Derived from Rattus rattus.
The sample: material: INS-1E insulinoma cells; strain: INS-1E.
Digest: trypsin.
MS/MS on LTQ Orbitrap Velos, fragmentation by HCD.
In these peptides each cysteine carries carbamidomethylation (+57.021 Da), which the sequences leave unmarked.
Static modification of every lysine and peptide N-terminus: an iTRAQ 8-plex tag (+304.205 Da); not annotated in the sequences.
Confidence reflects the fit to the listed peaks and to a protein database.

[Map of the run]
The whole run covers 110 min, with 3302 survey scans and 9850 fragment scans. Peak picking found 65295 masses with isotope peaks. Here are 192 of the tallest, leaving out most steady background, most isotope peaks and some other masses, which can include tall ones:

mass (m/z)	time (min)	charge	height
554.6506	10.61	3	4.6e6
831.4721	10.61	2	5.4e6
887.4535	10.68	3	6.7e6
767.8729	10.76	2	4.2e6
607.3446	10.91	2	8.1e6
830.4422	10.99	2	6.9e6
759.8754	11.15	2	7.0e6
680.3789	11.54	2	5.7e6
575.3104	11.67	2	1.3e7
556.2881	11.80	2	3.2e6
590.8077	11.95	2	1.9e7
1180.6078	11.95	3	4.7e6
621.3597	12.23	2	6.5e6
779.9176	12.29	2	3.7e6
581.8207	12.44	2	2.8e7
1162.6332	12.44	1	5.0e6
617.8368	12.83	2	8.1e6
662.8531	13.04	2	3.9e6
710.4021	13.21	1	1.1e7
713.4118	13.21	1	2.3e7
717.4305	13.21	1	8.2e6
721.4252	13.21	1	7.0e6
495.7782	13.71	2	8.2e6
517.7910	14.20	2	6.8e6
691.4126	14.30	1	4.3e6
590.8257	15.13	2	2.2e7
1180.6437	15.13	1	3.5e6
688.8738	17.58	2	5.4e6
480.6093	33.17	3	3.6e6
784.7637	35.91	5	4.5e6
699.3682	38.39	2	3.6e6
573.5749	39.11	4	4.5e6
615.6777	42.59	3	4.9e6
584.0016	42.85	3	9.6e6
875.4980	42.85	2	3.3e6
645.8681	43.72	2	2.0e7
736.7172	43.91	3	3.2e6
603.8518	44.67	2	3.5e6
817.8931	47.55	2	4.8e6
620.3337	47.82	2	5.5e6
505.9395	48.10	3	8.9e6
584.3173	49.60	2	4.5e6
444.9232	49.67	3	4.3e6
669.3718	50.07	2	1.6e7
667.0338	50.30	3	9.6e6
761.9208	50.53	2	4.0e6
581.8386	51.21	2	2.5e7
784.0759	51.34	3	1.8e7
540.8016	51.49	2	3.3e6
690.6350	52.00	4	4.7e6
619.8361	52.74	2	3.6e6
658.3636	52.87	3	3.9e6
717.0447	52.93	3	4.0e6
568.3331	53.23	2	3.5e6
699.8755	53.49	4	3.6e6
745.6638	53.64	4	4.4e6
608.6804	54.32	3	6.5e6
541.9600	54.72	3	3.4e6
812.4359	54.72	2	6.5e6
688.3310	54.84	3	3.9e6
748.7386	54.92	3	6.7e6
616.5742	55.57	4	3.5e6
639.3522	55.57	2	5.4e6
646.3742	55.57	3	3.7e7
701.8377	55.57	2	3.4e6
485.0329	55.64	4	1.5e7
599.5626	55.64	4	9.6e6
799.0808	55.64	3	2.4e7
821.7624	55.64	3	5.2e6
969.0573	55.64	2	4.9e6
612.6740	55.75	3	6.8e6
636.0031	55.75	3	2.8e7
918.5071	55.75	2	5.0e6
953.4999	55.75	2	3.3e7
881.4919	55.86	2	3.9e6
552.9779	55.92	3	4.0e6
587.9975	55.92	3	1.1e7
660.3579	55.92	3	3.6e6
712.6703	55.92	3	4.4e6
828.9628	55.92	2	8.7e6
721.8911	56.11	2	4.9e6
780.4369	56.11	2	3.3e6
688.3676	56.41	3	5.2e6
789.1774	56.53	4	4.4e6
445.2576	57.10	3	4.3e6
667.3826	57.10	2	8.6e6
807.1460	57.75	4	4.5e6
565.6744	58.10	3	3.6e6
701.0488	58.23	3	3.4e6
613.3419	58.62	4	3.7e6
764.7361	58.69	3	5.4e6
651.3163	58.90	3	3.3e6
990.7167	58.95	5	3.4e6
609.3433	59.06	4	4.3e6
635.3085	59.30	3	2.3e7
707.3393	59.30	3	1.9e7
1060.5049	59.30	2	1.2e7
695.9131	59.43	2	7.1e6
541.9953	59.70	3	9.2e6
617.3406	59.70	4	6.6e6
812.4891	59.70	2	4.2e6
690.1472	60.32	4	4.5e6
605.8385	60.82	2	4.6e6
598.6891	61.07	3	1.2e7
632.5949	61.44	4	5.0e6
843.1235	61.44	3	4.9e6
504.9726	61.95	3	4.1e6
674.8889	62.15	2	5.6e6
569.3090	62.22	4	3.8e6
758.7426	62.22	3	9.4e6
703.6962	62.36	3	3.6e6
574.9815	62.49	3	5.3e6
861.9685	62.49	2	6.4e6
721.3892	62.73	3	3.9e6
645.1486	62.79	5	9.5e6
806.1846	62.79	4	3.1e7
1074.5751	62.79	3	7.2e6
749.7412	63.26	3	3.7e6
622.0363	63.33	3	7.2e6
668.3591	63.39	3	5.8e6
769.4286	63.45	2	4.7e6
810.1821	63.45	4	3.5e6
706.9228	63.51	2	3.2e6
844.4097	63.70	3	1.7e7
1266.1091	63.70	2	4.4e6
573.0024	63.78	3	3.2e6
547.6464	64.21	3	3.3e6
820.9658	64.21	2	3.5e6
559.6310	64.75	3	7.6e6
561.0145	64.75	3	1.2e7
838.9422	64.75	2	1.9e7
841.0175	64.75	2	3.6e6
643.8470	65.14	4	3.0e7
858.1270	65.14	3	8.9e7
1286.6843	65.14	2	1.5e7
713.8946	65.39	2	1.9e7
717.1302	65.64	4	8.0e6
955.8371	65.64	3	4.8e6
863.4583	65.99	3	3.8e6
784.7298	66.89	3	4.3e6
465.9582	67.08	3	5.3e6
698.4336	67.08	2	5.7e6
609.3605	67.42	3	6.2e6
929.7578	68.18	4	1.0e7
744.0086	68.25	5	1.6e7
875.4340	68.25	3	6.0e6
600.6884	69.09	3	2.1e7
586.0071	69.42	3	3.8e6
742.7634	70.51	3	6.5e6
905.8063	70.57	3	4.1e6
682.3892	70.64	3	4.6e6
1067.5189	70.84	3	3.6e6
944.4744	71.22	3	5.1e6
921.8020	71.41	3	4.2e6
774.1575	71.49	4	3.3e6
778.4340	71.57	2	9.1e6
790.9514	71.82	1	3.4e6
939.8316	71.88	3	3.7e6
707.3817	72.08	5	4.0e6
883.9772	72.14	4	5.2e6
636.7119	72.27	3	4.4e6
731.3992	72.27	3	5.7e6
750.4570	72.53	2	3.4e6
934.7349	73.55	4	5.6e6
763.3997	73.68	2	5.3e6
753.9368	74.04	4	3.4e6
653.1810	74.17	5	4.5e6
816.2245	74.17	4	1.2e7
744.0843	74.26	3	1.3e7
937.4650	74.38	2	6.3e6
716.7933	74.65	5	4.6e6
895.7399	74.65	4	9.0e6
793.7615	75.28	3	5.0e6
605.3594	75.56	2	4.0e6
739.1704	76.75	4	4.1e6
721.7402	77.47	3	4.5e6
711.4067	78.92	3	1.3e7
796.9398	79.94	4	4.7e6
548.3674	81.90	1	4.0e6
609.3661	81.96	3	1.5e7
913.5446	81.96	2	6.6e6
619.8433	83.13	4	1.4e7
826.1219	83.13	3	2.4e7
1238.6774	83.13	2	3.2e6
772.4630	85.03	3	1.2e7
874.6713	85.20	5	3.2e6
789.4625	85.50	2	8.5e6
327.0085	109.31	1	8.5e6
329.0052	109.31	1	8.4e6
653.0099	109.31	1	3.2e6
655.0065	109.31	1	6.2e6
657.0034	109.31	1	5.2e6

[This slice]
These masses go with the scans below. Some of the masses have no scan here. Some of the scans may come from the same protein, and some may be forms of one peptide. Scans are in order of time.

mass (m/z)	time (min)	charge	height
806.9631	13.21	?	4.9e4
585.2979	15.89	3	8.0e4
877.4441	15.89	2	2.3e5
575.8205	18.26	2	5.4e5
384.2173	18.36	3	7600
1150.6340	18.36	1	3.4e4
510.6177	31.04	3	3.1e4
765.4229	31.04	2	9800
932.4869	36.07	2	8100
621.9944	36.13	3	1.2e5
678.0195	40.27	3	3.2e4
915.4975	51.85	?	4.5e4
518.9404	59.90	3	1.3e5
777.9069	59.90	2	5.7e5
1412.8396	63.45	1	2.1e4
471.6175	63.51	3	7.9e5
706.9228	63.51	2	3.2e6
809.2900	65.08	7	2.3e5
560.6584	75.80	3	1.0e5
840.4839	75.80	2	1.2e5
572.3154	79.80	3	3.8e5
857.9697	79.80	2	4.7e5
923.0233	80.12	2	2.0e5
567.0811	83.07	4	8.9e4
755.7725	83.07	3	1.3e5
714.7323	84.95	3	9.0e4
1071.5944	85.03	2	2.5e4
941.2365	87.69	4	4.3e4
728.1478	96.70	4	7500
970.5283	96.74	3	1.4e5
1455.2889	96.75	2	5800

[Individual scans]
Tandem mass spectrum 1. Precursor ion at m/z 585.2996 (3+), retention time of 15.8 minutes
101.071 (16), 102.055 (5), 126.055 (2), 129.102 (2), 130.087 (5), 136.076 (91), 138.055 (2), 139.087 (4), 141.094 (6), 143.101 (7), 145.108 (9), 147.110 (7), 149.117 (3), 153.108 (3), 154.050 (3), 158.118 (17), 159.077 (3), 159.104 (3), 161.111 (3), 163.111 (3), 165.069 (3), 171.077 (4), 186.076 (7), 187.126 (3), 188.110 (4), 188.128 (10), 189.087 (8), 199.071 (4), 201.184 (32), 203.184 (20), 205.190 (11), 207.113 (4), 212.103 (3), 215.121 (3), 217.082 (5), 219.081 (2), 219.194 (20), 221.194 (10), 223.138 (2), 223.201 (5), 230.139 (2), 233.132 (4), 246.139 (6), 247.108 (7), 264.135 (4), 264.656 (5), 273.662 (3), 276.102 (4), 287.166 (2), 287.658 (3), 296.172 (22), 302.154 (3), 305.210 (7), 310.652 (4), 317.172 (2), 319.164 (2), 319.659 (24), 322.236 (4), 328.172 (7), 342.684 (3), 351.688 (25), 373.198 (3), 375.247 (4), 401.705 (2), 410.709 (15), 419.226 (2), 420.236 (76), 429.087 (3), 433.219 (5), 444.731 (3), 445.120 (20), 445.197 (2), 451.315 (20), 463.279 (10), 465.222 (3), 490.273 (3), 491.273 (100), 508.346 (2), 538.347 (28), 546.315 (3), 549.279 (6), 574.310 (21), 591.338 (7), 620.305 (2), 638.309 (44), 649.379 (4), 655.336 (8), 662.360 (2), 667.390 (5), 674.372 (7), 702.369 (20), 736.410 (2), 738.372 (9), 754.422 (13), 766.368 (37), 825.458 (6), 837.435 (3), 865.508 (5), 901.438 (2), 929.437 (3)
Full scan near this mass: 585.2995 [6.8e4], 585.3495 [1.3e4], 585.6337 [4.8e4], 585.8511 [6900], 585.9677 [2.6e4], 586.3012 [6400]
Plausible peptides:
* DAM[+15.9949]QYASESK (99%)
From: Clathrin heavy chain 1 (Cltc, P11442, Rattus norvegicus)
Labelled peaks: 101.071 -> imm Q; 102.055 -> imm E; 136.076 -> imm Y; 159.077 -> int AS; 189.087 -> int SE-28; 199.071 -> int SE-18; 217.082 -> int SE; 219.081 -> int AM[+15.9949]; 276.102 -> int M[+15.9949]Q; 305.210 -> intact tag; 420.236 -> b1; 451.315 -> y1; 463.279 -> a2; 491.273 -> b2; 538.347 -> y2; 574.310 -> b3-64; 620.305 -> b3-18; 638.309 -> b3; 649.379 -> y3-18; 667.390 -> y3; 702.369 -> b4-64; 736.410 -> y4-18; 738.372 -> a4; 754.422 -> y4; 766.368 -> b4; 825.458 -> y5; 901.438 -> a5; 929.437 -> b5

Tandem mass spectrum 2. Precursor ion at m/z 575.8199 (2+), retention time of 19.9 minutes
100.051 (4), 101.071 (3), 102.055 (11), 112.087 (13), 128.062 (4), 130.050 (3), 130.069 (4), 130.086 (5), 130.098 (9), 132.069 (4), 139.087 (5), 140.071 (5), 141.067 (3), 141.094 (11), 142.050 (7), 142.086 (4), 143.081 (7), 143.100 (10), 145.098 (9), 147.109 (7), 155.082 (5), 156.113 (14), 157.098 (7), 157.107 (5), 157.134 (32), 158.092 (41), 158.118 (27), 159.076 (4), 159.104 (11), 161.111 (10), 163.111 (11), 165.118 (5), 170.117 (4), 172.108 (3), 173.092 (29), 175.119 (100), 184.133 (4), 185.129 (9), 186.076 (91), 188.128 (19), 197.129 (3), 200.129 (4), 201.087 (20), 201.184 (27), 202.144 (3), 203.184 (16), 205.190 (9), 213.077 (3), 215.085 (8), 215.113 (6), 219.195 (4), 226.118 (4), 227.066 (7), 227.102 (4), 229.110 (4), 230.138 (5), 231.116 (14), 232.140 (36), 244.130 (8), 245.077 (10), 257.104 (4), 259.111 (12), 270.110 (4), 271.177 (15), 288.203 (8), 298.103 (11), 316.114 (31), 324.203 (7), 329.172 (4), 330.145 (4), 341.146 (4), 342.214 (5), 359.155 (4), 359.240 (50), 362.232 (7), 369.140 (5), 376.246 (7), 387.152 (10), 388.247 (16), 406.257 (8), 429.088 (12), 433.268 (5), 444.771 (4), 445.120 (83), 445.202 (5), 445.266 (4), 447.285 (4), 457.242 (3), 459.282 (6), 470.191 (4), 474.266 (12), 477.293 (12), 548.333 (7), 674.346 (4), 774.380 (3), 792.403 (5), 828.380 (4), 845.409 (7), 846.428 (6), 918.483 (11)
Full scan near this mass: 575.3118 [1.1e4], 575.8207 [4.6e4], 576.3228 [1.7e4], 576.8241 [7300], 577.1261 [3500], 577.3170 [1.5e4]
Plausible peptides:
* TAAEDAIR (99%)
From: RNA-binding protein 4B (Rbm4b, Q64LC9, Rattus norvegicus)
Labelled peaks: 102.055 -> imm E; 112.087 -> imm R-17; 157.107 -> y1-18; 158.092 -> y1-17; 175.119 -> y1; 271.177 -> y2-17; 288.203 -> y2; 298.103 -> int AED-18; 316.114 -> int AED; 342.214 -> y3-17; 359.240 -> y3; 387.152 -> int AAED; 406.257 -> b1; 457.242 -> y4-17; 459.282 -> b2-18; 474.266 -> y4; 477.293 -> b2; 548.333 -> b3; 674.346 -> y6; 792.403 -> b5

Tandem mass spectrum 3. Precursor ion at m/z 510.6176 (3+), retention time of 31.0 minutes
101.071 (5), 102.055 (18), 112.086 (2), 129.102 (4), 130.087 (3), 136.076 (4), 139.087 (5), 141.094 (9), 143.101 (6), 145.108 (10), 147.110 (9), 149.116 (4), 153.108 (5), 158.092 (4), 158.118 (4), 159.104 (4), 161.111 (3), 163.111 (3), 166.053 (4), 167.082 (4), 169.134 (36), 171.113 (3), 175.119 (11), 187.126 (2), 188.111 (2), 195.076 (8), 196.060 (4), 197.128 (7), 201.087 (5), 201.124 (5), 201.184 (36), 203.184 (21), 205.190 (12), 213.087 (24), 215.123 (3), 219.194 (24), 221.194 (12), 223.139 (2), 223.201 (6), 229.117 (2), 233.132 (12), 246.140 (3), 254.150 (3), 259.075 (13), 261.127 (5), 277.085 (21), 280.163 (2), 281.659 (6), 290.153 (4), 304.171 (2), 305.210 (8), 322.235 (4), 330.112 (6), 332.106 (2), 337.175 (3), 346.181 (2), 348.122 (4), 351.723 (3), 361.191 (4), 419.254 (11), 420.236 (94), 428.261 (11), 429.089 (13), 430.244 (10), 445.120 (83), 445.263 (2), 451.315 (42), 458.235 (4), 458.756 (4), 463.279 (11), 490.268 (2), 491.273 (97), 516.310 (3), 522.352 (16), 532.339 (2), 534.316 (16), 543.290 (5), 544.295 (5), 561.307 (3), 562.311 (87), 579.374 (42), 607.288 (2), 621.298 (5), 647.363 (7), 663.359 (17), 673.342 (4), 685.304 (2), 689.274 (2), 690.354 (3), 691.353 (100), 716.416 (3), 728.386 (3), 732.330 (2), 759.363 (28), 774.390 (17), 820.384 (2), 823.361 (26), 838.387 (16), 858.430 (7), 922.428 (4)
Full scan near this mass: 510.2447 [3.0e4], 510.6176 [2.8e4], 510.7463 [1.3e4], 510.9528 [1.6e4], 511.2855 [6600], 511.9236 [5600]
Plausible peptides:
* DAAEM[+15.9949]LGAK (99%)
From: Kinesin-like protein (Kif3b, A0ABK0LAF7, Rattus norvegicus)
Labelled peaks: 102.055 -> imm E; 171.113 -> int LG; 201.087 -> int AE; 233.132 -> int M[+15.9949]L-28; 259.075 -> int EM[+15.9949]-18; 261.127 -> int M[+15.9949]L; 277.085 -> int EM[+15.9949]; 305.210 -> intact tag; 330.112 -> int AEM[+15.9949]-18; 348.122 -> int AEM[+15.9949]; 420.236 -> b1; 451.315 -> y1; 463.279 -> a2; 491.273 -> b2; 522.352 -> y2; 534.316 -> a3; 544.295 -> b3-18; 562.311 -> b3; 579.374 -> y3; 663.359 -> a4; 673.342 -> b4-18; 691.353 -> b4; 774.390 -> b5-64; 820.384 -> b5-18; 838.387 -> b5

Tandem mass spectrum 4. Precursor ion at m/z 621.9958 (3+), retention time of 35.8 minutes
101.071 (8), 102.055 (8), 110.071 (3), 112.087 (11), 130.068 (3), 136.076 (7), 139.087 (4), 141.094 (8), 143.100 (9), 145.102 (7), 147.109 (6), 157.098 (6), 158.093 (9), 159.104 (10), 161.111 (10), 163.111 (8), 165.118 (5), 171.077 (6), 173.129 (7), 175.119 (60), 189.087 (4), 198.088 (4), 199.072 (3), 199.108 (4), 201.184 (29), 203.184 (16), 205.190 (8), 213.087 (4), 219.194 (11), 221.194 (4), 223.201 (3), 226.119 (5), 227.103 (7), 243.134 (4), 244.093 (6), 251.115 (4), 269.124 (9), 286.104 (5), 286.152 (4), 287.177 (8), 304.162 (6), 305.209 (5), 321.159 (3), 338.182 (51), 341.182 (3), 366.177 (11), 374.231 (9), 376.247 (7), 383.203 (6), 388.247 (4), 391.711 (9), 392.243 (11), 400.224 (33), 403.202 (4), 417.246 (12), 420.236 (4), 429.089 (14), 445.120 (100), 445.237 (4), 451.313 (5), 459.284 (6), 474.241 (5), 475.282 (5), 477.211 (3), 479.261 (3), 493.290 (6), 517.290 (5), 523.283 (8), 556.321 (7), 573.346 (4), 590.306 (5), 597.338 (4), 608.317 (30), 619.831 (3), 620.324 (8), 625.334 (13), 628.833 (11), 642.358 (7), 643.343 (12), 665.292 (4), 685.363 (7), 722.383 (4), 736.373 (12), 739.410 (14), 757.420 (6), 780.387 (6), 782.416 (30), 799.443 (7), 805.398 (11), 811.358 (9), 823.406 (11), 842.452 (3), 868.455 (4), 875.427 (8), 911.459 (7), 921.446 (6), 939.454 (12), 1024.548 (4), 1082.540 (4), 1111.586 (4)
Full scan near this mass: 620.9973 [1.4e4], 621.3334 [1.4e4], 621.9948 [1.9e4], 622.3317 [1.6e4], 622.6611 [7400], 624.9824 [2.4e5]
Plausible peptides:
* STDQSLEPERLER (99%)
From: Structural maintenance of chromosomes protein 6 (Smc6, D4AB26, Rattus norvegicus)
Labelled peaks: 101.071 -> imm Q; 102.055 -> imm E; 112.087 -> imm R-17; 158.093 -> y1-17; 175.119 -> y1; 286.152 -> y2-18; 287.177 -> y4(2+); 304.162 -> y2; 305.209 -> intact tag; 383.203 -> int PER; 391.711 -> y6-17(2+); 392.243 -> b1; 400.224 -> y6(2+); 417.246 -> y3; 475.282 -> b2-18; 493.290 -> b2; 556.321 -> y4-17; 573.346 -> y4; 590.306 -> b3-18; 608.317 -> b3; 619.831 -> y10-18(2+); 620.324 -> y10-17(2+); 625.334 -> int PERLE; 628.833 -> y10(2+); 685.363 -> y5-17; 736.373 -> b4; 782.416 -> y6-17; 799.443 -> y6; 805.398 -> b5-18; 823.406 -> b5; 911.459 -> y7-17; 1024.548 -> y8-17; 1111.586 -> y9-17

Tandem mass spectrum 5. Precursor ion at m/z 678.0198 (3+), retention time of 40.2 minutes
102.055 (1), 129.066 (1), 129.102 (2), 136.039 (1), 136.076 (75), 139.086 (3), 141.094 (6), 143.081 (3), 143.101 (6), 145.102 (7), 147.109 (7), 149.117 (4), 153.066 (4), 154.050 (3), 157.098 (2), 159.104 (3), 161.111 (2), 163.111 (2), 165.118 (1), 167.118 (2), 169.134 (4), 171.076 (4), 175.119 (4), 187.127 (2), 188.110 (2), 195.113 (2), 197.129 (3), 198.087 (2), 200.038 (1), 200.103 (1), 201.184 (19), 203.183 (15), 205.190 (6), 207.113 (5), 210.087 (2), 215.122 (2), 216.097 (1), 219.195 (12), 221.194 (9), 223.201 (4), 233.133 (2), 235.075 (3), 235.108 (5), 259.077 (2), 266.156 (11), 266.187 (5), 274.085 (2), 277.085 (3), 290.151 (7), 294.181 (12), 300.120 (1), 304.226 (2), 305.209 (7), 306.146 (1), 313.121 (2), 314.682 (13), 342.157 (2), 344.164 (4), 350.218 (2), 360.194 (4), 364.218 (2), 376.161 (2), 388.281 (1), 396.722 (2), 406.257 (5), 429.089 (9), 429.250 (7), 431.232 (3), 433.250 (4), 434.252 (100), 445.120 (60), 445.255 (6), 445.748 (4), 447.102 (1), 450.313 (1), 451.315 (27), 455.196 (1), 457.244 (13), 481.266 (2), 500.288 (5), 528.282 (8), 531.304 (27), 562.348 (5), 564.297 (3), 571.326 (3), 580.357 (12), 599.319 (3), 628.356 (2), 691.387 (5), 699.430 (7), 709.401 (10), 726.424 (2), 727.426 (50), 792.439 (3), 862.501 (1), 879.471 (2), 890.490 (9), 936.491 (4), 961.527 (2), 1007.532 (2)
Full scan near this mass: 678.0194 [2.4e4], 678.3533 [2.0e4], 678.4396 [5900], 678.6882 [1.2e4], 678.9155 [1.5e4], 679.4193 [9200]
Plausible peptides:
* EPPVYAAGSM[+15.9949]EEK (99%)
From: Zinc finger protein 512 (Zfp512, A0A8I6A0X6, Rattus norvegicus)
Labelled peaks: 102.055 -> imm E; 129.066 -> int AG; 136.076 -> imm Y; 143.081 -> int AA; 167.118 -> int PP-28; 169.134 -> int PV-28; 195.113 -> int PP; 197.129 -> int PV; 198.087 -> int AGS-18; 200.103 -> int AAG; 207.113 -> int YA-28; 216.097 -> int AGS; 235.075 -> int SM[+15.9949]; 235.108 -> int YA; 259.077 -> int M[+15.9949]E-18; 277.085 -> int M[+15.9949]E; 294.181 -> int PPV; 305.209 -> intact tag; 306.146 -> int YAA; 360.194 -> int PVY; 406.257 -> a1; 431.232 -> int PVYA; 434.252 -> b1; 451.315 -> y1; 457.244 -> int PPVY; 528.282 -> int PPVYA; 531.304 -> b2; 562.348 -> y2-18; 580.357 -> y2; 599.319 -> int PPVYAA; 628.356 -> b3; 691.387 -> y3-18; 699.430 -> a4; 709.401 -> y3; 727.426 -> b4; 792.439 -> y4-64; 862.501 -> a5; 879.471 -> y5-64; 890.490 -> b5; 936.491 -> y6-64; 961.527 -> b6; 1007.532 -> y7-64

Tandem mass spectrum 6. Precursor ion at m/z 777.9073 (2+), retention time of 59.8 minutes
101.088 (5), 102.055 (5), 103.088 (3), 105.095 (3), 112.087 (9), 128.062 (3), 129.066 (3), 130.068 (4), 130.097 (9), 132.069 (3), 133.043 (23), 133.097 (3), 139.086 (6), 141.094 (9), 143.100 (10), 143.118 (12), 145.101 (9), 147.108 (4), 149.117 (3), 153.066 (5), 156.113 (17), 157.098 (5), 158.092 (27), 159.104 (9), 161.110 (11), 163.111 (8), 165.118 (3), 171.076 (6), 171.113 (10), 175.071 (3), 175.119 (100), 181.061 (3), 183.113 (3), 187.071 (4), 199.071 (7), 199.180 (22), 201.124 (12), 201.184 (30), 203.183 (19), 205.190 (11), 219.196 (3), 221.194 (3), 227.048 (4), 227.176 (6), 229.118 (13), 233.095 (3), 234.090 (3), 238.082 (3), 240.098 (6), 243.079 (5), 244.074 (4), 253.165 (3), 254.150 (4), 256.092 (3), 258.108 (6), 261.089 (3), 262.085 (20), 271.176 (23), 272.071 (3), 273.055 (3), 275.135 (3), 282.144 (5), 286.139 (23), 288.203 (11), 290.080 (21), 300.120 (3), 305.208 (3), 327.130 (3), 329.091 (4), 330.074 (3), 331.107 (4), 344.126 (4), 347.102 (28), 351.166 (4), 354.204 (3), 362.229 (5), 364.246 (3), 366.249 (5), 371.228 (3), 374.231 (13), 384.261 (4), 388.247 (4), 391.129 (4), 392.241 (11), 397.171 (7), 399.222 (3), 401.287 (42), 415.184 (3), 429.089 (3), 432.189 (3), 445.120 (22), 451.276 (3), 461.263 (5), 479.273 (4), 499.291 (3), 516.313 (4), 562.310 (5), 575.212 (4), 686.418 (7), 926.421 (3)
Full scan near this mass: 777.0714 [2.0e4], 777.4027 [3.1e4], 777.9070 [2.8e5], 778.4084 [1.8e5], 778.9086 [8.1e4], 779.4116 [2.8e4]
Plausible peptides:
* SSTCEGLDLLR (99%)
From: Guanylyl cyclase C (Gucy2c, P23897, Rattus norvegicus)
Labelled peaks: 102.055 -> imm E; 112.087 -> imm R-17; 133.043 -> imm C(cam); 158.092 -> y1-17; 175.119 -> y1; 271.176 -> y2-17; 286.139 -> int GLD; 288.203 -> y2; 305.208 -> intact tag; 329.091 -> int CEG-18; 347.102 -> int CEG; 364.246 -> a1; 384.261 -> y3-17; 391.129 -> int TCE; 392.241 -> b1; 399.222 -> int GLDL; 401.287 -> y3; 415.184 -> int EGLD; 451.276 -> a2; 461.263 -> b2-18; 479.273 -> b2; 499.291 -> y4-17; 516.313 -> y4; 562.310 -> b3-18; 686.418 -> y6; 926.421 -> b6

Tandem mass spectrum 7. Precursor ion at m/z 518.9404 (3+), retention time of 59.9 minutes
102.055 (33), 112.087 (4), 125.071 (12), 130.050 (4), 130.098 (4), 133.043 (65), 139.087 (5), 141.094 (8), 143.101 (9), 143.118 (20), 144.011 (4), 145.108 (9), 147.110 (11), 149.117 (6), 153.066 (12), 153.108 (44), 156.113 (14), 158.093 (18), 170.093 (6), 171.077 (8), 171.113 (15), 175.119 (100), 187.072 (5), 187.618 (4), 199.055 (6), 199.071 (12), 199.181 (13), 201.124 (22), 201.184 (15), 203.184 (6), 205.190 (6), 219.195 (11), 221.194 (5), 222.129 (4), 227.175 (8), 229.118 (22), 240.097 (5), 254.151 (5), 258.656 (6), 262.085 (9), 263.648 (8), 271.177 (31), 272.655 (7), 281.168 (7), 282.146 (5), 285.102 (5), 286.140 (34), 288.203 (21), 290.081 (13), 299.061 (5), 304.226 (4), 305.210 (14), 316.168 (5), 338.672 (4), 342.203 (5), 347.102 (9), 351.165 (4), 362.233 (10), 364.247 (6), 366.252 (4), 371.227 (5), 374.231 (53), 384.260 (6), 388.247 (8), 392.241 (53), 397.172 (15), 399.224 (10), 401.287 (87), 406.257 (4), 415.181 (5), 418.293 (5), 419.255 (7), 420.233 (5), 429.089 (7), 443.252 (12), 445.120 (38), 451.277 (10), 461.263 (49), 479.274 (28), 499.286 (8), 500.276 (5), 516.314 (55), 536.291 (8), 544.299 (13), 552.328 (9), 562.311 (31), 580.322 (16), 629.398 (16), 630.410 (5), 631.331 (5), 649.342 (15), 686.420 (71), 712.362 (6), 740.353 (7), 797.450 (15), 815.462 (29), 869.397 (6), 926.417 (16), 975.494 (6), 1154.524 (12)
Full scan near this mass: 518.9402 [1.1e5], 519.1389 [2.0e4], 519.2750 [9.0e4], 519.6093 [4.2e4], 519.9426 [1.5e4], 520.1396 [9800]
The same neutral mass as scan 6, in a different charge state and at about the same time. Recurring here: that scan's b1, b2, b6, y1, y2, y3, y4 and y6.
Plausible peptides:
* SSTCEGLDLLR (99%)
From: Guanylyl cyclase C (Gucy2c, P23897, Rattus norvegicus)
Labelled peaks: 102.055 -> imm E; 112.087 -> imm R-17; 133.043 -> imm C(cam); 143.118 -> int GL-28; 158.093 -> y1-17; 171.113 -> int GL; 175.119 -> y1; 187.072 -> int EG; 199.181 -> int LL-28; 201.124 -> int LD-28; 227.175 -> int LL; 229.118 -> int LD; 262.085 -> int TC; 271.177 -> y2-17; 286.140 -> int GLD; 288.203 -> y2; 290.081 -> int CE; 305.210 -> intact tag; 342.203 -> int LDL; 347.102 -> int CEG; 364.247 -> a1; 384.260 -> y3-17; 392.241 -> b1; 399.224 -> int GLDL; 401.287 -> y3; 415.181 -> int EGLD; 451.277 -> a2; 461.263 -> b2-18; 479.274 -> b2; 499.286 -> y4-17; 516.314 -> y4; 552.328 -> a3; 562.311 -> b3-18; 580.322 -> b3; 629.398 -> y5; 630.410 -> y5 M+1; 686.420 -> y6; 712.362 -> a4; 740.353 -> b4; 797.450 -> y7-18; 815.462 -> y7; 869.397 -> b5; 926.417 -> b6; 975.494 -> y8; 1154.524 -> b8

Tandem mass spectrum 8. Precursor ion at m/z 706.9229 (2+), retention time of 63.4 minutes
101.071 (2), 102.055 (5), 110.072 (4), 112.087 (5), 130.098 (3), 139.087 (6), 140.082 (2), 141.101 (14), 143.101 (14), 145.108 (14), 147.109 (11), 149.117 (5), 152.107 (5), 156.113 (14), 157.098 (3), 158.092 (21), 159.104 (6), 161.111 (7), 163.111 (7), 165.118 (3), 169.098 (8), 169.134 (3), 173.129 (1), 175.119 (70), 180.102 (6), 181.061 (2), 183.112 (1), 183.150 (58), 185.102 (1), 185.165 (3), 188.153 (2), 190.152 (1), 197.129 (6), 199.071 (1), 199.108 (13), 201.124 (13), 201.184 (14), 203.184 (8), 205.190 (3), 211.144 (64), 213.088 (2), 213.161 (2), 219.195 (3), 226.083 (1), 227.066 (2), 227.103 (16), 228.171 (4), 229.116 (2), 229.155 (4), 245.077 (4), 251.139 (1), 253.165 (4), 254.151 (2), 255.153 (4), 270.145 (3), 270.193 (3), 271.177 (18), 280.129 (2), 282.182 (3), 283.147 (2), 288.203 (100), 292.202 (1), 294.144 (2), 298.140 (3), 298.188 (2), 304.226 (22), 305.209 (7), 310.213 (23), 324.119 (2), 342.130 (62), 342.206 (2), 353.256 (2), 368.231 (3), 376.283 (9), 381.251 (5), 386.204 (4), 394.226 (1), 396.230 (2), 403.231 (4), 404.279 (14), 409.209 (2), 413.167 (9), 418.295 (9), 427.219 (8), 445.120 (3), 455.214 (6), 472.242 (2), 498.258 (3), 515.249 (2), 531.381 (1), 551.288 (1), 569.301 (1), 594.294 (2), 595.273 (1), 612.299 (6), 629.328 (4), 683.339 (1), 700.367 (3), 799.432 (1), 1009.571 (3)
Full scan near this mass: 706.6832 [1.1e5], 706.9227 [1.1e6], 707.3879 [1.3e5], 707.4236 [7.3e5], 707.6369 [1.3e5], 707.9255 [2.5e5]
Plausible peptides:
* VPLVAPEDLR (99%)
From: Protein arginine N-methyltransferase 5 (Prmt5, A6KGU5, Rattus norvegicus)
Labelled peaks: 102.055 -> imm E; 112.087 -> imm R-17; 158.092 -> y1-17; 175.119 -> y1; 270.193 -> y2-18; 271.177 -> y2-17; 280.129 -> int APE-18; 288.203 -> y2; 298.140 -> int APE; 305.209 -> intact tag; 310.213 -> int PLV; 324.119 -> int PED-18; 342.130 -> int PED; 376.283 -> a1; 381.251 -> int PLVA; 386.204 -> y3-17; 403.231 -> y3; 404.279 -> b1; 413.167 -> int APED; 455.214 -> int PEDL; 515.249 -> y4-17; 612.299 -> y5-17; 629.328 -> y5; 683.339 -> y6-17; 700.367 -> y6; 799.432 -> y7; 1009.571 -> y9

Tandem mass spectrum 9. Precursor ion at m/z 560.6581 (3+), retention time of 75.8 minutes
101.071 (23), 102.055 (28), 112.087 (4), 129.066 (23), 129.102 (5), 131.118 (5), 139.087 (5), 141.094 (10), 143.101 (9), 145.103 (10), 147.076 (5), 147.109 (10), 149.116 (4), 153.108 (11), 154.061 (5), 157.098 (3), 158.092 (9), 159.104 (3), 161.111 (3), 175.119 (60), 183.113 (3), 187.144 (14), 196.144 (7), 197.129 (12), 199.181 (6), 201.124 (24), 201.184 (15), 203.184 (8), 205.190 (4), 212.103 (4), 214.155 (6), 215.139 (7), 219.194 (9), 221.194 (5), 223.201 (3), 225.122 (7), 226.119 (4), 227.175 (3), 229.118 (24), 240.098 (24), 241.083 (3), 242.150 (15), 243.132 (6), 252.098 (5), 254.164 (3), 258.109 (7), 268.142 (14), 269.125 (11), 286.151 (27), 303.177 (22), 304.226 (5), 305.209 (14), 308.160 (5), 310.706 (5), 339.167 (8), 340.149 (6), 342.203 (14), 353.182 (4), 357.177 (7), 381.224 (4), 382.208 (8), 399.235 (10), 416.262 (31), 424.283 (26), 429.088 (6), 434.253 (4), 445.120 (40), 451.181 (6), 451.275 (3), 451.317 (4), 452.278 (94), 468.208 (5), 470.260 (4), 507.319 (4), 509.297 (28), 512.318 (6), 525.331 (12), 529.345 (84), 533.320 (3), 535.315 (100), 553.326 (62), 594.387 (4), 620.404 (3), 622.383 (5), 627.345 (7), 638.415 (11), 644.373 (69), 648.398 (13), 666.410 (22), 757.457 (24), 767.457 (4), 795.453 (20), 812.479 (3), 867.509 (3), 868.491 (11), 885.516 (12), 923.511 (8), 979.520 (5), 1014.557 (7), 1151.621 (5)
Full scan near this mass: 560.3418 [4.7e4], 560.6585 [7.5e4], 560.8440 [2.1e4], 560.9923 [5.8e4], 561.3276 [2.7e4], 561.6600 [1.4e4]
Plausible peptides:
* FTIEQIDLLQR (99%)
From: Homeobox containing 1 (Hmbox1, A0A8I5Y5F7, Rattus norvegicus)
Labelled peaks: 101.071 -> imm Q; 102.055 -> imm E; 112.087 -> imm R-17; 158.092 -> y1-17; 175.119 -> y1; 187.144 -> int TI-28; 197.129 -> int TI-18; 199.181 -> int LL-28; 201.124 -> int ID-28; 214.155 -> int QI-28; 215.139 -> int TI; 225.122 -> int IE-18; 227.175 -> int LL; 229.118 -> int ID; 240.098 -> int EQ-18; 242.150 -> int QI; 243.132 -> int IE; 258.109 -> int EQ; 286.151 -> y2-17; 303.177 -> y2; 305.209 -> intact tag; 342.203 -> int IDL; 357.177 -> int QID; 399.235 -> y3-17; 416.262 -> y3; 424.283 -> a1; 434.253 -> y7-18(2+); 452.278 -> b1; 470.260 -> int QIDL; 512.318 -> y4-17; 525.331 -> a2; 529.345 -> y4; 535.315 -> b2-18; 553.326 -> b2; 627.345 -> y5-17; 638.415 -> a3; 644.373 -> y5; 648.398 -> b3-18; 666.410 -> b3; 757.457 -> y6; 767.457 -> a4; 795.453 -> b4; 867.509 -> y7-18; 868.491 -> y7-17; 885.516 -> y7; 923.511 -> b5; 1014.557 -> y8; 1151.621 -> b7

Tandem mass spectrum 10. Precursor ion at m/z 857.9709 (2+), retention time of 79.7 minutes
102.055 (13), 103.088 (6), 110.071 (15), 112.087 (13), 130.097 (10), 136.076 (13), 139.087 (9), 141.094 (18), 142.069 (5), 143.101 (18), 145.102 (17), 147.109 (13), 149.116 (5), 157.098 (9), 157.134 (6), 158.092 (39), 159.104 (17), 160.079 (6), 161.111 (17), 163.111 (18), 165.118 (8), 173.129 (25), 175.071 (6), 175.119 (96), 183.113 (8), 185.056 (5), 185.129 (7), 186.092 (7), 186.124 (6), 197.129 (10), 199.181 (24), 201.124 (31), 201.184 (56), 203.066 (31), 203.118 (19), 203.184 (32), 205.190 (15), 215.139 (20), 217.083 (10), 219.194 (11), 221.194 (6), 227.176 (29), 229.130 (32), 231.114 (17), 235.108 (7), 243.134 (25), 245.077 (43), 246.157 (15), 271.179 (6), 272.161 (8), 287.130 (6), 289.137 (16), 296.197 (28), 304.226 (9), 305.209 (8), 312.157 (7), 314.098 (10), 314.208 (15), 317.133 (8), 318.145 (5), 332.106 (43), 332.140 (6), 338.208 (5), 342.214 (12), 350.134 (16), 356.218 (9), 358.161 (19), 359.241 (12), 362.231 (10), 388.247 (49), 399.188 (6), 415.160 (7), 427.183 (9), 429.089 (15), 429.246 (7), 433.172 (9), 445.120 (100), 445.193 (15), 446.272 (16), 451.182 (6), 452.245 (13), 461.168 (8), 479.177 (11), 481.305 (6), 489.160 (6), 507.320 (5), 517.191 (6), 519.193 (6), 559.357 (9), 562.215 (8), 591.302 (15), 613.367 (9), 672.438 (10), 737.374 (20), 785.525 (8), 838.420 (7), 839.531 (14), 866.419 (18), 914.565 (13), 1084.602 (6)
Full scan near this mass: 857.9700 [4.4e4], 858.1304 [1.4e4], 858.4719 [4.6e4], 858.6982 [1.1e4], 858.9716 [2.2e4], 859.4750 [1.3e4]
Plausible peptides:
* M[+15.9949]FSDEILLSLAR (99%)
From: Protein O-glucosyltransferase 3 (Poglut3, Q566E5, Rattus norvegicus)
Labelled peaks: 102.055 -> imm E; 112.087 -> imm R-17; 158.092 -> y1-17; 175.119 -> y1; 229.130 -> y2-17; 246.157 -> y2; 305.209 -> intact tag; 342.214 -> y3-17; 359.241 -> y3; 429.246 -> y4-17; 446.272 -> y4; 452.245 -> b1; 559.357 -> y5; 672.438 -> y6; 737.374 -> b4-64; 785.525 -> y7; 866.419 -> b5-64; 914.565 -> y8

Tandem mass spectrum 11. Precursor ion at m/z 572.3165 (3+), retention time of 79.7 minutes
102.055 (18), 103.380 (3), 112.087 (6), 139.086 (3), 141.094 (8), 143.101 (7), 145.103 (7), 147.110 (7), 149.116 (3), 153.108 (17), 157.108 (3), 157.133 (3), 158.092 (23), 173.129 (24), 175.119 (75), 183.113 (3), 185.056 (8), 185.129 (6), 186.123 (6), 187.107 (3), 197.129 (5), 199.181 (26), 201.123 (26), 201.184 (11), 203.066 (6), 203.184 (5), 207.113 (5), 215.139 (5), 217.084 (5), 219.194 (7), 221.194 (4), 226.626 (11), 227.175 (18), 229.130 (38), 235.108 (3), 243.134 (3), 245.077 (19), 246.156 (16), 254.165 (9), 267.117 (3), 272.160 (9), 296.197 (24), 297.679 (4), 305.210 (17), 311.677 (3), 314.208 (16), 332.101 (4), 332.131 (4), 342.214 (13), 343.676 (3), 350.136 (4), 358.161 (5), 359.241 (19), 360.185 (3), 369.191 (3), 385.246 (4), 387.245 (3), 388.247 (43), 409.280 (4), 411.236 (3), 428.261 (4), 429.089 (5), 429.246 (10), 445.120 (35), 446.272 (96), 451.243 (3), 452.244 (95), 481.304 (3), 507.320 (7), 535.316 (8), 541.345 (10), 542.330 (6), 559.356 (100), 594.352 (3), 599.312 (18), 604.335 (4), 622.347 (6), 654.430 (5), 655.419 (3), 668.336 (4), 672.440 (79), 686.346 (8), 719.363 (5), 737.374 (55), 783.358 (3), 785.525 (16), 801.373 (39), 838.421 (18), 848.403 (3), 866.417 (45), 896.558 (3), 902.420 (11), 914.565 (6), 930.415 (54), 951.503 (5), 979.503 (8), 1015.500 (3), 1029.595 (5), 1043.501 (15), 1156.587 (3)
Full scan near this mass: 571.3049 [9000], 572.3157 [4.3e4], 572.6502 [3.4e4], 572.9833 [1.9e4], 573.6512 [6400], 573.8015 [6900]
The same neutral mass as scan 10, at another charge and at about the same time. The peaks in common include scan 10's y1, y2, y3, y4, y5, y6, y7 and y8.
Plausible peptides:
* M[+15.9949]FSDEILLSLAR (99%)
From: Protein O-glucosyltransferase 3 (Poglut3, Q566E5, Rattus norvegicus)
Labelled peaks: 102.055 -> imm E; 112.087 -> imm R-17; 157.108 -> y1-18; 157.133 -> int LA-28; 158.092 -> y1-17; 173.129 -> int LS-28; 175.119 -> y1; 183.113 -> int LS-18; 185.056 -> int SD-18; 185.129 -> int LA; 199.181 -> int IL-28; 201.123 -> int LS; 203.066 -> int SD; 207.113 -> int FS-28; 215.139 -> int EI-28; 217.084 -> int DE-28; 227.175 -> int IL; 229.130 -> y2-17; 235.108 -> int FS; 243.134 -> int EI; 245.077 -> int DE; 246.156 -> y2; 272.160 -> int SLA; 296.197 -> int LLS-18; 305.210 -> intact tag; 314.208 -> int LLS; 342.214 -> y3-17; 350.136 -> int FSD; 358.161 -> int DEI; 359.241 -> y3; 385.246 -> int LSLA; 428.261 -> y4-18; 429.246 -> y4-17; 446.272 -> y4; 452.244 -> b1; 535.316 -> b2-64; 541.345 -> y5-18; 542.330 -> y5-17; 559.356 -> y5; 599.312 -> b2; 622.347 -> b3-64; 654.430 -> y6-18; 655.419 -> y6-17; 668.336 -> b3-18; 672.440 -> y6; 686.346 -> b3; 737.374 -> b4-64; 783.358 -> b4-18; 785.525 -> y7; 801.373 -> b4; 866.417 -> b5-64; 896.558 -> y8-18; 902.420 -> a5; 914.565 -> y8; 930.415 -> b5; 979.503 -> b6-64; 1015.500 -> a6; 1029.595 -> y9; 1043.501 -> b6; 1156.587 -> b7

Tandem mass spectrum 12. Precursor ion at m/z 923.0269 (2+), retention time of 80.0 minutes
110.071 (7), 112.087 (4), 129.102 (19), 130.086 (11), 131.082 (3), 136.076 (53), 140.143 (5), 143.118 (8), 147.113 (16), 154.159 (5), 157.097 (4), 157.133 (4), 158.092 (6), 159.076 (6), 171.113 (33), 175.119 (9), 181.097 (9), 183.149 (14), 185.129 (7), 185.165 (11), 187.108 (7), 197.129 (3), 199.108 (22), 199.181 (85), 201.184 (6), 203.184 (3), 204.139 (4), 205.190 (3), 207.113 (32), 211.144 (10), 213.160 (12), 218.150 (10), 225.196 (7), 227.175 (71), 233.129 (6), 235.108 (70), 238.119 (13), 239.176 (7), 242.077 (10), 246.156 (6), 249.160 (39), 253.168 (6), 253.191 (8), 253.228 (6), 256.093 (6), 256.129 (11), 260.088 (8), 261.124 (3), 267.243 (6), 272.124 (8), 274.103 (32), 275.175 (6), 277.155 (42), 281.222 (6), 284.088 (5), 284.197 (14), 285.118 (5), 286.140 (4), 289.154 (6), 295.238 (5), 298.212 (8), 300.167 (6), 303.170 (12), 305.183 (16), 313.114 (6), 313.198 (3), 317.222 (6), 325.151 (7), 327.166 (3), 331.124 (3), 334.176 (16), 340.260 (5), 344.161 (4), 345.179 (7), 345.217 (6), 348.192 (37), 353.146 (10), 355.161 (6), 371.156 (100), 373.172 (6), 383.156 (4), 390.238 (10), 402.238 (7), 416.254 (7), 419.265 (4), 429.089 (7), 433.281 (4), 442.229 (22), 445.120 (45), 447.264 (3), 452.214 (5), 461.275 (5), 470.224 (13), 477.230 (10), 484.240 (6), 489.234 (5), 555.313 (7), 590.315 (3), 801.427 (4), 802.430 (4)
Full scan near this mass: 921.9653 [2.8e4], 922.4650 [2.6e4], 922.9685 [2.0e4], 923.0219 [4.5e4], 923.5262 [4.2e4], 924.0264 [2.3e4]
Plausible peptides: unidentified

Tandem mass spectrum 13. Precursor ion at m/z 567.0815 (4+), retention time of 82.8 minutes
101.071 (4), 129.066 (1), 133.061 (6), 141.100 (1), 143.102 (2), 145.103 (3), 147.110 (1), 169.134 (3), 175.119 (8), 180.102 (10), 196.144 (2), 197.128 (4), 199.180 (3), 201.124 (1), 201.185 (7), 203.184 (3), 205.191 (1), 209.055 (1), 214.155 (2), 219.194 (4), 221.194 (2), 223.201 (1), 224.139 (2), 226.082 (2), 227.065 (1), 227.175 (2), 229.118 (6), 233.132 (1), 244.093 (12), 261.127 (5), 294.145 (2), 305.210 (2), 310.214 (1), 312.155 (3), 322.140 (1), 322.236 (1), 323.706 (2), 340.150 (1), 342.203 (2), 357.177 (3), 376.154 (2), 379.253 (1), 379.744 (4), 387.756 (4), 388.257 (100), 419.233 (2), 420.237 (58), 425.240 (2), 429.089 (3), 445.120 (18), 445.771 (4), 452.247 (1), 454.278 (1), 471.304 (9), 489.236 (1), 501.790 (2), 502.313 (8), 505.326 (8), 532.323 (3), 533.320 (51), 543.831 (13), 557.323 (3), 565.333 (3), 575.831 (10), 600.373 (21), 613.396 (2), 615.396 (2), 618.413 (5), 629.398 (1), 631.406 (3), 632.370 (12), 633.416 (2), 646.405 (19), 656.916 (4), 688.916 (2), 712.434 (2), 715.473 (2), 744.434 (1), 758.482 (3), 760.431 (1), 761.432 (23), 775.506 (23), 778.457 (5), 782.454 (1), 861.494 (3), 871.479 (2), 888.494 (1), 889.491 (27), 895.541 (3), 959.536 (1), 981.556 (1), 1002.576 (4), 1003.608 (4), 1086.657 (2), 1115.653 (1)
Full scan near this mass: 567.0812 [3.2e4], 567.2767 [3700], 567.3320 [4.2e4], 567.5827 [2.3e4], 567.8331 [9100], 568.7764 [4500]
Plausible peptides:
* DLLDQILM[+15.9949]LDPAKR (99%)
From: Serine/threonine-protein kinase PRP4 homolog (Prp4k, Q5RKH1, Rattus norvegicus)
Labelled peaks: 101.071 -> imm Q; 175.119 -> y1; 199.180 -> int LL-28; 201.124 -> int LD-28; 227.175 -> int LL; 229.118 -> int LD; 233.132 -> int LM[+15.9949]-28; 244.093 -> int DQ; 261.127 -> int LM[+15.9949]; 305.210 -> intact tag; 342.203 -> int LLD; 357.177 -> int LDQ; 376.154 -> int M[+15.9949]LD; 379.744 -> y4-17(2+); 388.257 -> y4(2+); 420.237 -> b1; 445.771 -> y5(2+); 489.236 -> int LM[+15.9949]LD; 502.313 -> y6(2+); 505.326 -> a2; 533.320 -> b2; 543.831 -> y7-64(2+); 575.831 -> y7(2+); 600.373 -> y8-64(2+); 618.413 -> a3; 632.370 -> y8(2+); 646.405 -> b3; 656.916 -> y9-64(2+); 688.916 -> y9(2+); 744.434 -> y10-17(2+); 758.482 -> y4-17; 761.432 -> b4; 775.506 -> y4; 861.494 -> a5; 871.479 -> b5-18; 889.491 -> b5; 1002.576 -> b6; 1003.608 -> y6; 1086.657 -> y7-64; 1115.653 -> b7

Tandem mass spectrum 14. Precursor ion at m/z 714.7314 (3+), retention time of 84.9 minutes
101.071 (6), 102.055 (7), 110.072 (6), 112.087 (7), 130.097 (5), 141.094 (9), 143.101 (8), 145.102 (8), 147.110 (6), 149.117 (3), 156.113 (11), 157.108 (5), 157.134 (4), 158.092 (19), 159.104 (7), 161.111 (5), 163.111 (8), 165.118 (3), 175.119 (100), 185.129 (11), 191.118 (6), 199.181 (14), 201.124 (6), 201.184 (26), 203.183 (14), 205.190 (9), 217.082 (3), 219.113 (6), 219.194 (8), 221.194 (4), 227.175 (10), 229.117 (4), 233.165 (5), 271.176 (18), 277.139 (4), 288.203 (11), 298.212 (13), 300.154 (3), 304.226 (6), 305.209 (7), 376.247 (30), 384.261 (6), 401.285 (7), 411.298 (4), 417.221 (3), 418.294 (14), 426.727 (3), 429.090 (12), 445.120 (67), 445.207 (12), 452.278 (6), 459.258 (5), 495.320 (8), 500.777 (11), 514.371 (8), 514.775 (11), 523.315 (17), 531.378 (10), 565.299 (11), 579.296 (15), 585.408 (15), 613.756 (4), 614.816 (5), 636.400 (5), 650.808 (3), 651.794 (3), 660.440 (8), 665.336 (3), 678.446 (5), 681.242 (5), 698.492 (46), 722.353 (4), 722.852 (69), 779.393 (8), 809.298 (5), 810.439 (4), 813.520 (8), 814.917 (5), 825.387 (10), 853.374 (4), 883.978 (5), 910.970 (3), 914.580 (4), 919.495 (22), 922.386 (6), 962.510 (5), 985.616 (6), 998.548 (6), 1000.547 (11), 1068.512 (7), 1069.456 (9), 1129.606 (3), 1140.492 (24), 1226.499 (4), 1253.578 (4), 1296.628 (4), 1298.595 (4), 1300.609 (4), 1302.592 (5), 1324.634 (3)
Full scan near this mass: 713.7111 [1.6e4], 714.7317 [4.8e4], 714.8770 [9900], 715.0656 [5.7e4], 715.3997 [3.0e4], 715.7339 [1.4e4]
Plausible peptides:
* AFLQGGQEATDIALLLR and a sodium ion in place of a proton (+21.982 Da), position not fixed by the fragments (90%)
From: Dynactin subunit 1 (Dctn1, P28023, Rattus norvegicus)
Labelled peaks: 101.071 -> imm Q; 112.087 -> imm R-17; 157.108 -> y1-18; 158.092 -> y1-17; 175.119 -> y1; 271.176 -> y2-17; 288.203 -> y2; 298.212 -> int IAL; 300.154 -> int DIA; 305.209 -> intact tag; 376.247 -> b1; 384.261 -> y3-17; 401.285 -> y3; 411.298 -> int IALL; 495.320 -> a2; 514.371 -> y4; 523.315 -> b2; 585.408 -> y5; 636.400 -> b3; 698.492 -> y6; 810.439 -> y15(2+); 813.520 -> y7; 883.978 -> y16(2+); 914.580 -> y8; 985.616 -> y9

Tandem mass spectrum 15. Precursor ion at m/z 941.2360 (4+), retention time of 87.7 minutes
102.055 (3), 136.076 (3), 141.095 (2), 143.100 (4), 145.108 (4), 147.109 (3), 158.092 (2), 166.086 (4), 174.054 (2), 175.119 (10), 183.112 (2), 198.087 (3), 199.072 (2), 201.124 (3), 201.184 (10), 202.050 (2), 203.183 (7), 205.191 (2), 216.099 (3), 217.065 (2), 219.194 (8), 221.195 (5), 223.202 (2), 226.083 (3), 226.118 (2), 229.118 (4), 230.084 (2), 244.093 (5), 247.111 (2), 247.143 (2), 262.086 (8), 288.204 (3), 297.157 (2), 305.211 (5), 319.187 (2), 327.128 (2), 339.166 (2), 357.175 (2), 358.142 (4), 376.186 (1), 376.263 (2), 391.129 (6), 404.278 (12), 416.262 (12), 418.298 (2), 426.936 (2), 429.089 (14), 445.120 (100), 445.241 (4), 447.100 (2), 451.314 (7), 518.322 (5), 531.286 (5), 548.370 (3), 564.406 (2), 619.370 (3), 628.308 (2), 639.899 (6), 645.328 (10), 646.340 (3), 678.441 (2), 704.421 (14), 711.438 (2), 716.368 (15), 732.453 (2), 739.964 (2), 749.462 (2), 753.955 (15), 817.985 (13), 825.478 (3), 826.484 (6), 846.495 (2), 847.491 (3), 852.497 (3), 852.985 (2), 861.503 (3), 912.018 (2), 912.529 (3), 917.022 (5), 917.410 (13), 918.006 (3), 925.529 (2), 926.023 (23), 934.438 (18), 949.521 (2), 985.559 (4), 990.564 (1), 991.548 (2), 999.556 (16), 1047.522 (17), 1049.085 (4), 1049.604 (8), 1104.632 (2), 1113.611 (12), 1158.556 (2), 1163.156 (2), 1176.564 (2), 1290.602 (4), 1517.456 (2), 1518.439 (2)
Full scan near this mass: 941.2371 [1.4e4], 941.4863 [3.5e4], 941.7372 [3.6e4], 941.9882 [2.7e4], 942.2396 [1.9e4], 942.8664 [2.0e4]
Plausible peptides:
* VNTLNKEVQSEFVEVM[+15.9949]NEIW[+31.9898]ANDQIR (90%)
From: Trifunctional enzyme subunit alpha, mitochondrial (Hadha, Q64428, Rattus norvegicus)
Labelled peaks: 102.055 -> imm E; 158.092 -> y1-17; 175.119 -> y1; 198.087 -> int NT-18; 201.124 -> int EV-28; 216.099 -> int NT; 226.083 -> int NE-18; 229.118 -> int EV; 244.093 -> int NE; 247.111 -> int VM[+15.9949]; 247.143 -> int FV; 262.086 -> int M[+15.9949]N; 288.204 -> y2; 305.211 -> intact tag; 339.166 -> int EVQ-18; 357.175 -> int EVQ; 376.186 -> int EFV; 391.129 -> int M[+15.9949]NE; 404.278 -> b1; 416.262 -> y3; 518.322 -> b2; 531.286 -> y4; 619.370 -> b3; 628.308 -> y5-17; 639.899 -> b6(2+); 645.328 -> y5; 646.340 -> y5 M+1; 704.421 -> b7(2+); 716.368 -> y6; 732.453 -> b4; 753.955 -> b8(2+); 817.985 -> b9(2+); 846.495 -> b5; 852.497 -> b10-18(2+); 852.985 -> b10-17(2+); 861.503 -> b10(2+); 917.022 -> b11-18(2+); 917.410 -> y7-17; 926.023 -> b11(2+); 934.438 -> y7; 990.564 -> b12-18(2+); 999.556 -> b12(2+); 1047.522 -> y8; 1049.085 -> b13(2+); 1113.611 -> b14(2+); 1158.556 -> y9-18; 1163.156 -> b15(2+); 1176.564 -> y9; 1290.602 -> y10

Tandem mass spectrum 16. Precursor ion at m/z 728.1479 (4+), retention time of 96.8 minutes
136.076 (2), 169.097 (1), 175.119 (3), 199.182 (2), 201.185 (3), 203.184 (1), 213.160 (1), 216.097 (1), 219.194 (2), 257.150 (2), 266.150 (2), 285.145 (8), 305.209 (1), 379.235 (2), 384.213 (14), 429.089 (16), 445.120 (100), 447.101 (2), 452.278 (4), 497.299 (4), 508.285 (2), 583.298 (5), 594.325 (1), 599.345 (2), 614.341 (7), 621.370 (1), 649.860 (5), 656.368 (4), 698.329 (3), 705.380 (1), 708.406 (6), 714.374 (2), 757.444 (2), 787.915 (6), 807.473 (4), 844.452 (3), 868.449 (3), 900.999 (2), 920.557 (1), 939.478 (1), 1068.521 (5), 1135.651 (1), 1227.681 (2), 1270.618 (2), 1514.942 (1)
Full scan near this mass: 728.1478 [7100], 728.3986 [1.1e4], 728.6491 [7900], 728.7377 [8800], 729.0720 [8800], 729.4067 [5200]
Plausible peptides:
* FFGPDAEISQPPALSQLVSLYLGR (99%)
From: Ribosome quality control complex subunit TCF25 (Tcf25, A0A8I6ASZ5, Rattus norvegicus)
Labelled peaks: 136.076 -> imm Y; 175.119 -> y1; 305.209 -> intact tag; 452.278 -> b1; 508.285 -> y4; 599.345 -> b2; 621.370 -> y5; 656.368 -> b3; 708.406 -> y6; 757.444 -> y14(2+); 807.473 -> y7; 868.449 -> b5; 920.557 -> y8; 939.478 -> b6; 1068.521 -> b7; 1135.651 -> y10

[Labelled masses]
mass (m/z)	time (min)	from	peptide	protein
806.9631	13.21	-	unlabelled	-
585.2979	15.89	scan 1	DAM[+15.9949]QYASESK	Cltc
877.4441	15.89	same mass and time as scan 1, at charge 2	DAM[+15.9949]QYASESK	Cltc
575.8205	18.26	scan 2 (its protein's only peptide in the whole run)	TAAEDAIR	Rbm4b (rests on one peptide)
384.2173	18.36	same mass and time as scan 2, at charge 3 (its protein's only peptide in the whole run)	TAAEDAIR	Rbm4b (rests on one peptide)
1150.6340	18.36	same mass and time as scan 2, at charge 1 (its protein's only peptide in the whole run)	TAAEDAIR	Rbm4b (rests on one peptide)
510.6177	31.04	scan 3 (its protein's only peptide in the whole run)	DAAEM[+15.9949]LGAK	Kif3b (rests on one peptide)
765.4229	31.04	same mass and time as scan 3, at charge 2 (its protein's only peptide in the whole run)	DAAEM[+15.9949]LGAK	Kif3b (rests on one peptide)
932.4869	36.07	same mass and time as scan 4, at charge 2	STDQSLEPERLER	Smc6
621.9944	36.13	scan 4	STDQSLEPERLER	Smc6
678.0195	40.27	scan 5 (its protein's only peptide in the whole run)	EPPVYAAGSM[+15.9949]EEK	Zfp512 (rests on one peptide)
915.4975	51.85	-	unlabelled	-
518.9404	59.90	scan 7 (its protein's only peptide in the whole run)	SSTCEGLDLLR	Gucy2c (rests on one peptide)
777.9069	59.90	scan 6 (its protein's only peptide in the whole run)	SSTCEGLDLLR	Gucy2c (rests on one peptide)
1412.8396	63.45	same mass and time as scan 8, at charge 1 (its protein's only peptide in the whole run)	VPLVAPEDLR	Prmt5 (rests on one peptide)
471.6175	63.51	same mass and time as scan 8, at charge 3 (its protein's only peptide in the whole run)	VPLVAPEDLR	Prmt5 (rests on one peptide)
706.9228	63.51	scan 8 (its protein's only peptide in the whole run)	VPLVAPEDLR	Prmt5 (rests on one peptide)
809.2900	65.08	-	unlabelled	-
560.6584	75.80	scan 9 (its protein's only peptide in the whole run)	FTIEQIDLLQR	Hmbox1 (rests on one peptide)
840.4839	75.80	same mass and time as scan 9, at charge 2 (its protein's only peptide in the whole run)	FTIEQIDLLQR	Hmbox1 (rests on one peptide)
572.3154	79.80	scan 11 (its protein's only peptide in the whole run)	M[+15.9949]FSDEILLSLAR	Poglut3 (rests on one peptide)
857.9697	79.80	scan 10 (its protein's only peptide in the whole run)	M[+15.9949]FSDEILLSLAR	Poglut3 (rests on one peptide)
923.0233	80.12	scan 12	unlabelled	-
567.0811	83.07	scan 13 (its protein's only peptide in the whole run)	DLLDQILM[+15.9949]LDPAKR	Prp4k (rests on one peptide)
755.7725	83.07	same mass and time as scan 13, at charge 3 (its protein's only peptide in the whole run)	DLLDQILM[+15.9949]LDPAKR	Prp4k (rests on one peptide)
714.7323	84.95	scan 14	AFLQGGQEATDIALLLR and a sodium ion in place of a proton (+21.982 Da), position not fixed by the fragments	Dctn1
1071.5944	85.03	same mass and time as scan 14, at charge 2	AFLQGGQEATDIALLLR with a sodium ion in place of a proton (+21.982 Da) (unlocalised)	Dctn1
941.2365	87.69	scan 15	VNTLNKEVQSEFVEVM[+15.9949]NEIW[+31.9898]ANDQIR	Hadha
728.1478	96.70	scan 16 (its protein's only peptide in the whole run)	FFGPDAEISQPPALSQLVSLYLGR	Tcf25 (rests on one peptide)
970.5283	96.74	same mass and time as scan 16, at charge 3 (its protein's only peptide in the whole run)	FFGPDAEISQPPALSQLVSLYLGR	Tcf25 (rests on one peptide)
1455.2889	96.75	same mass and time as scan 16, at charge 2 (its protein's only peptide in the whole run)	FFGPDAEISQPPALSQLVSLYLGR	Tcf25 (rests on one peptide)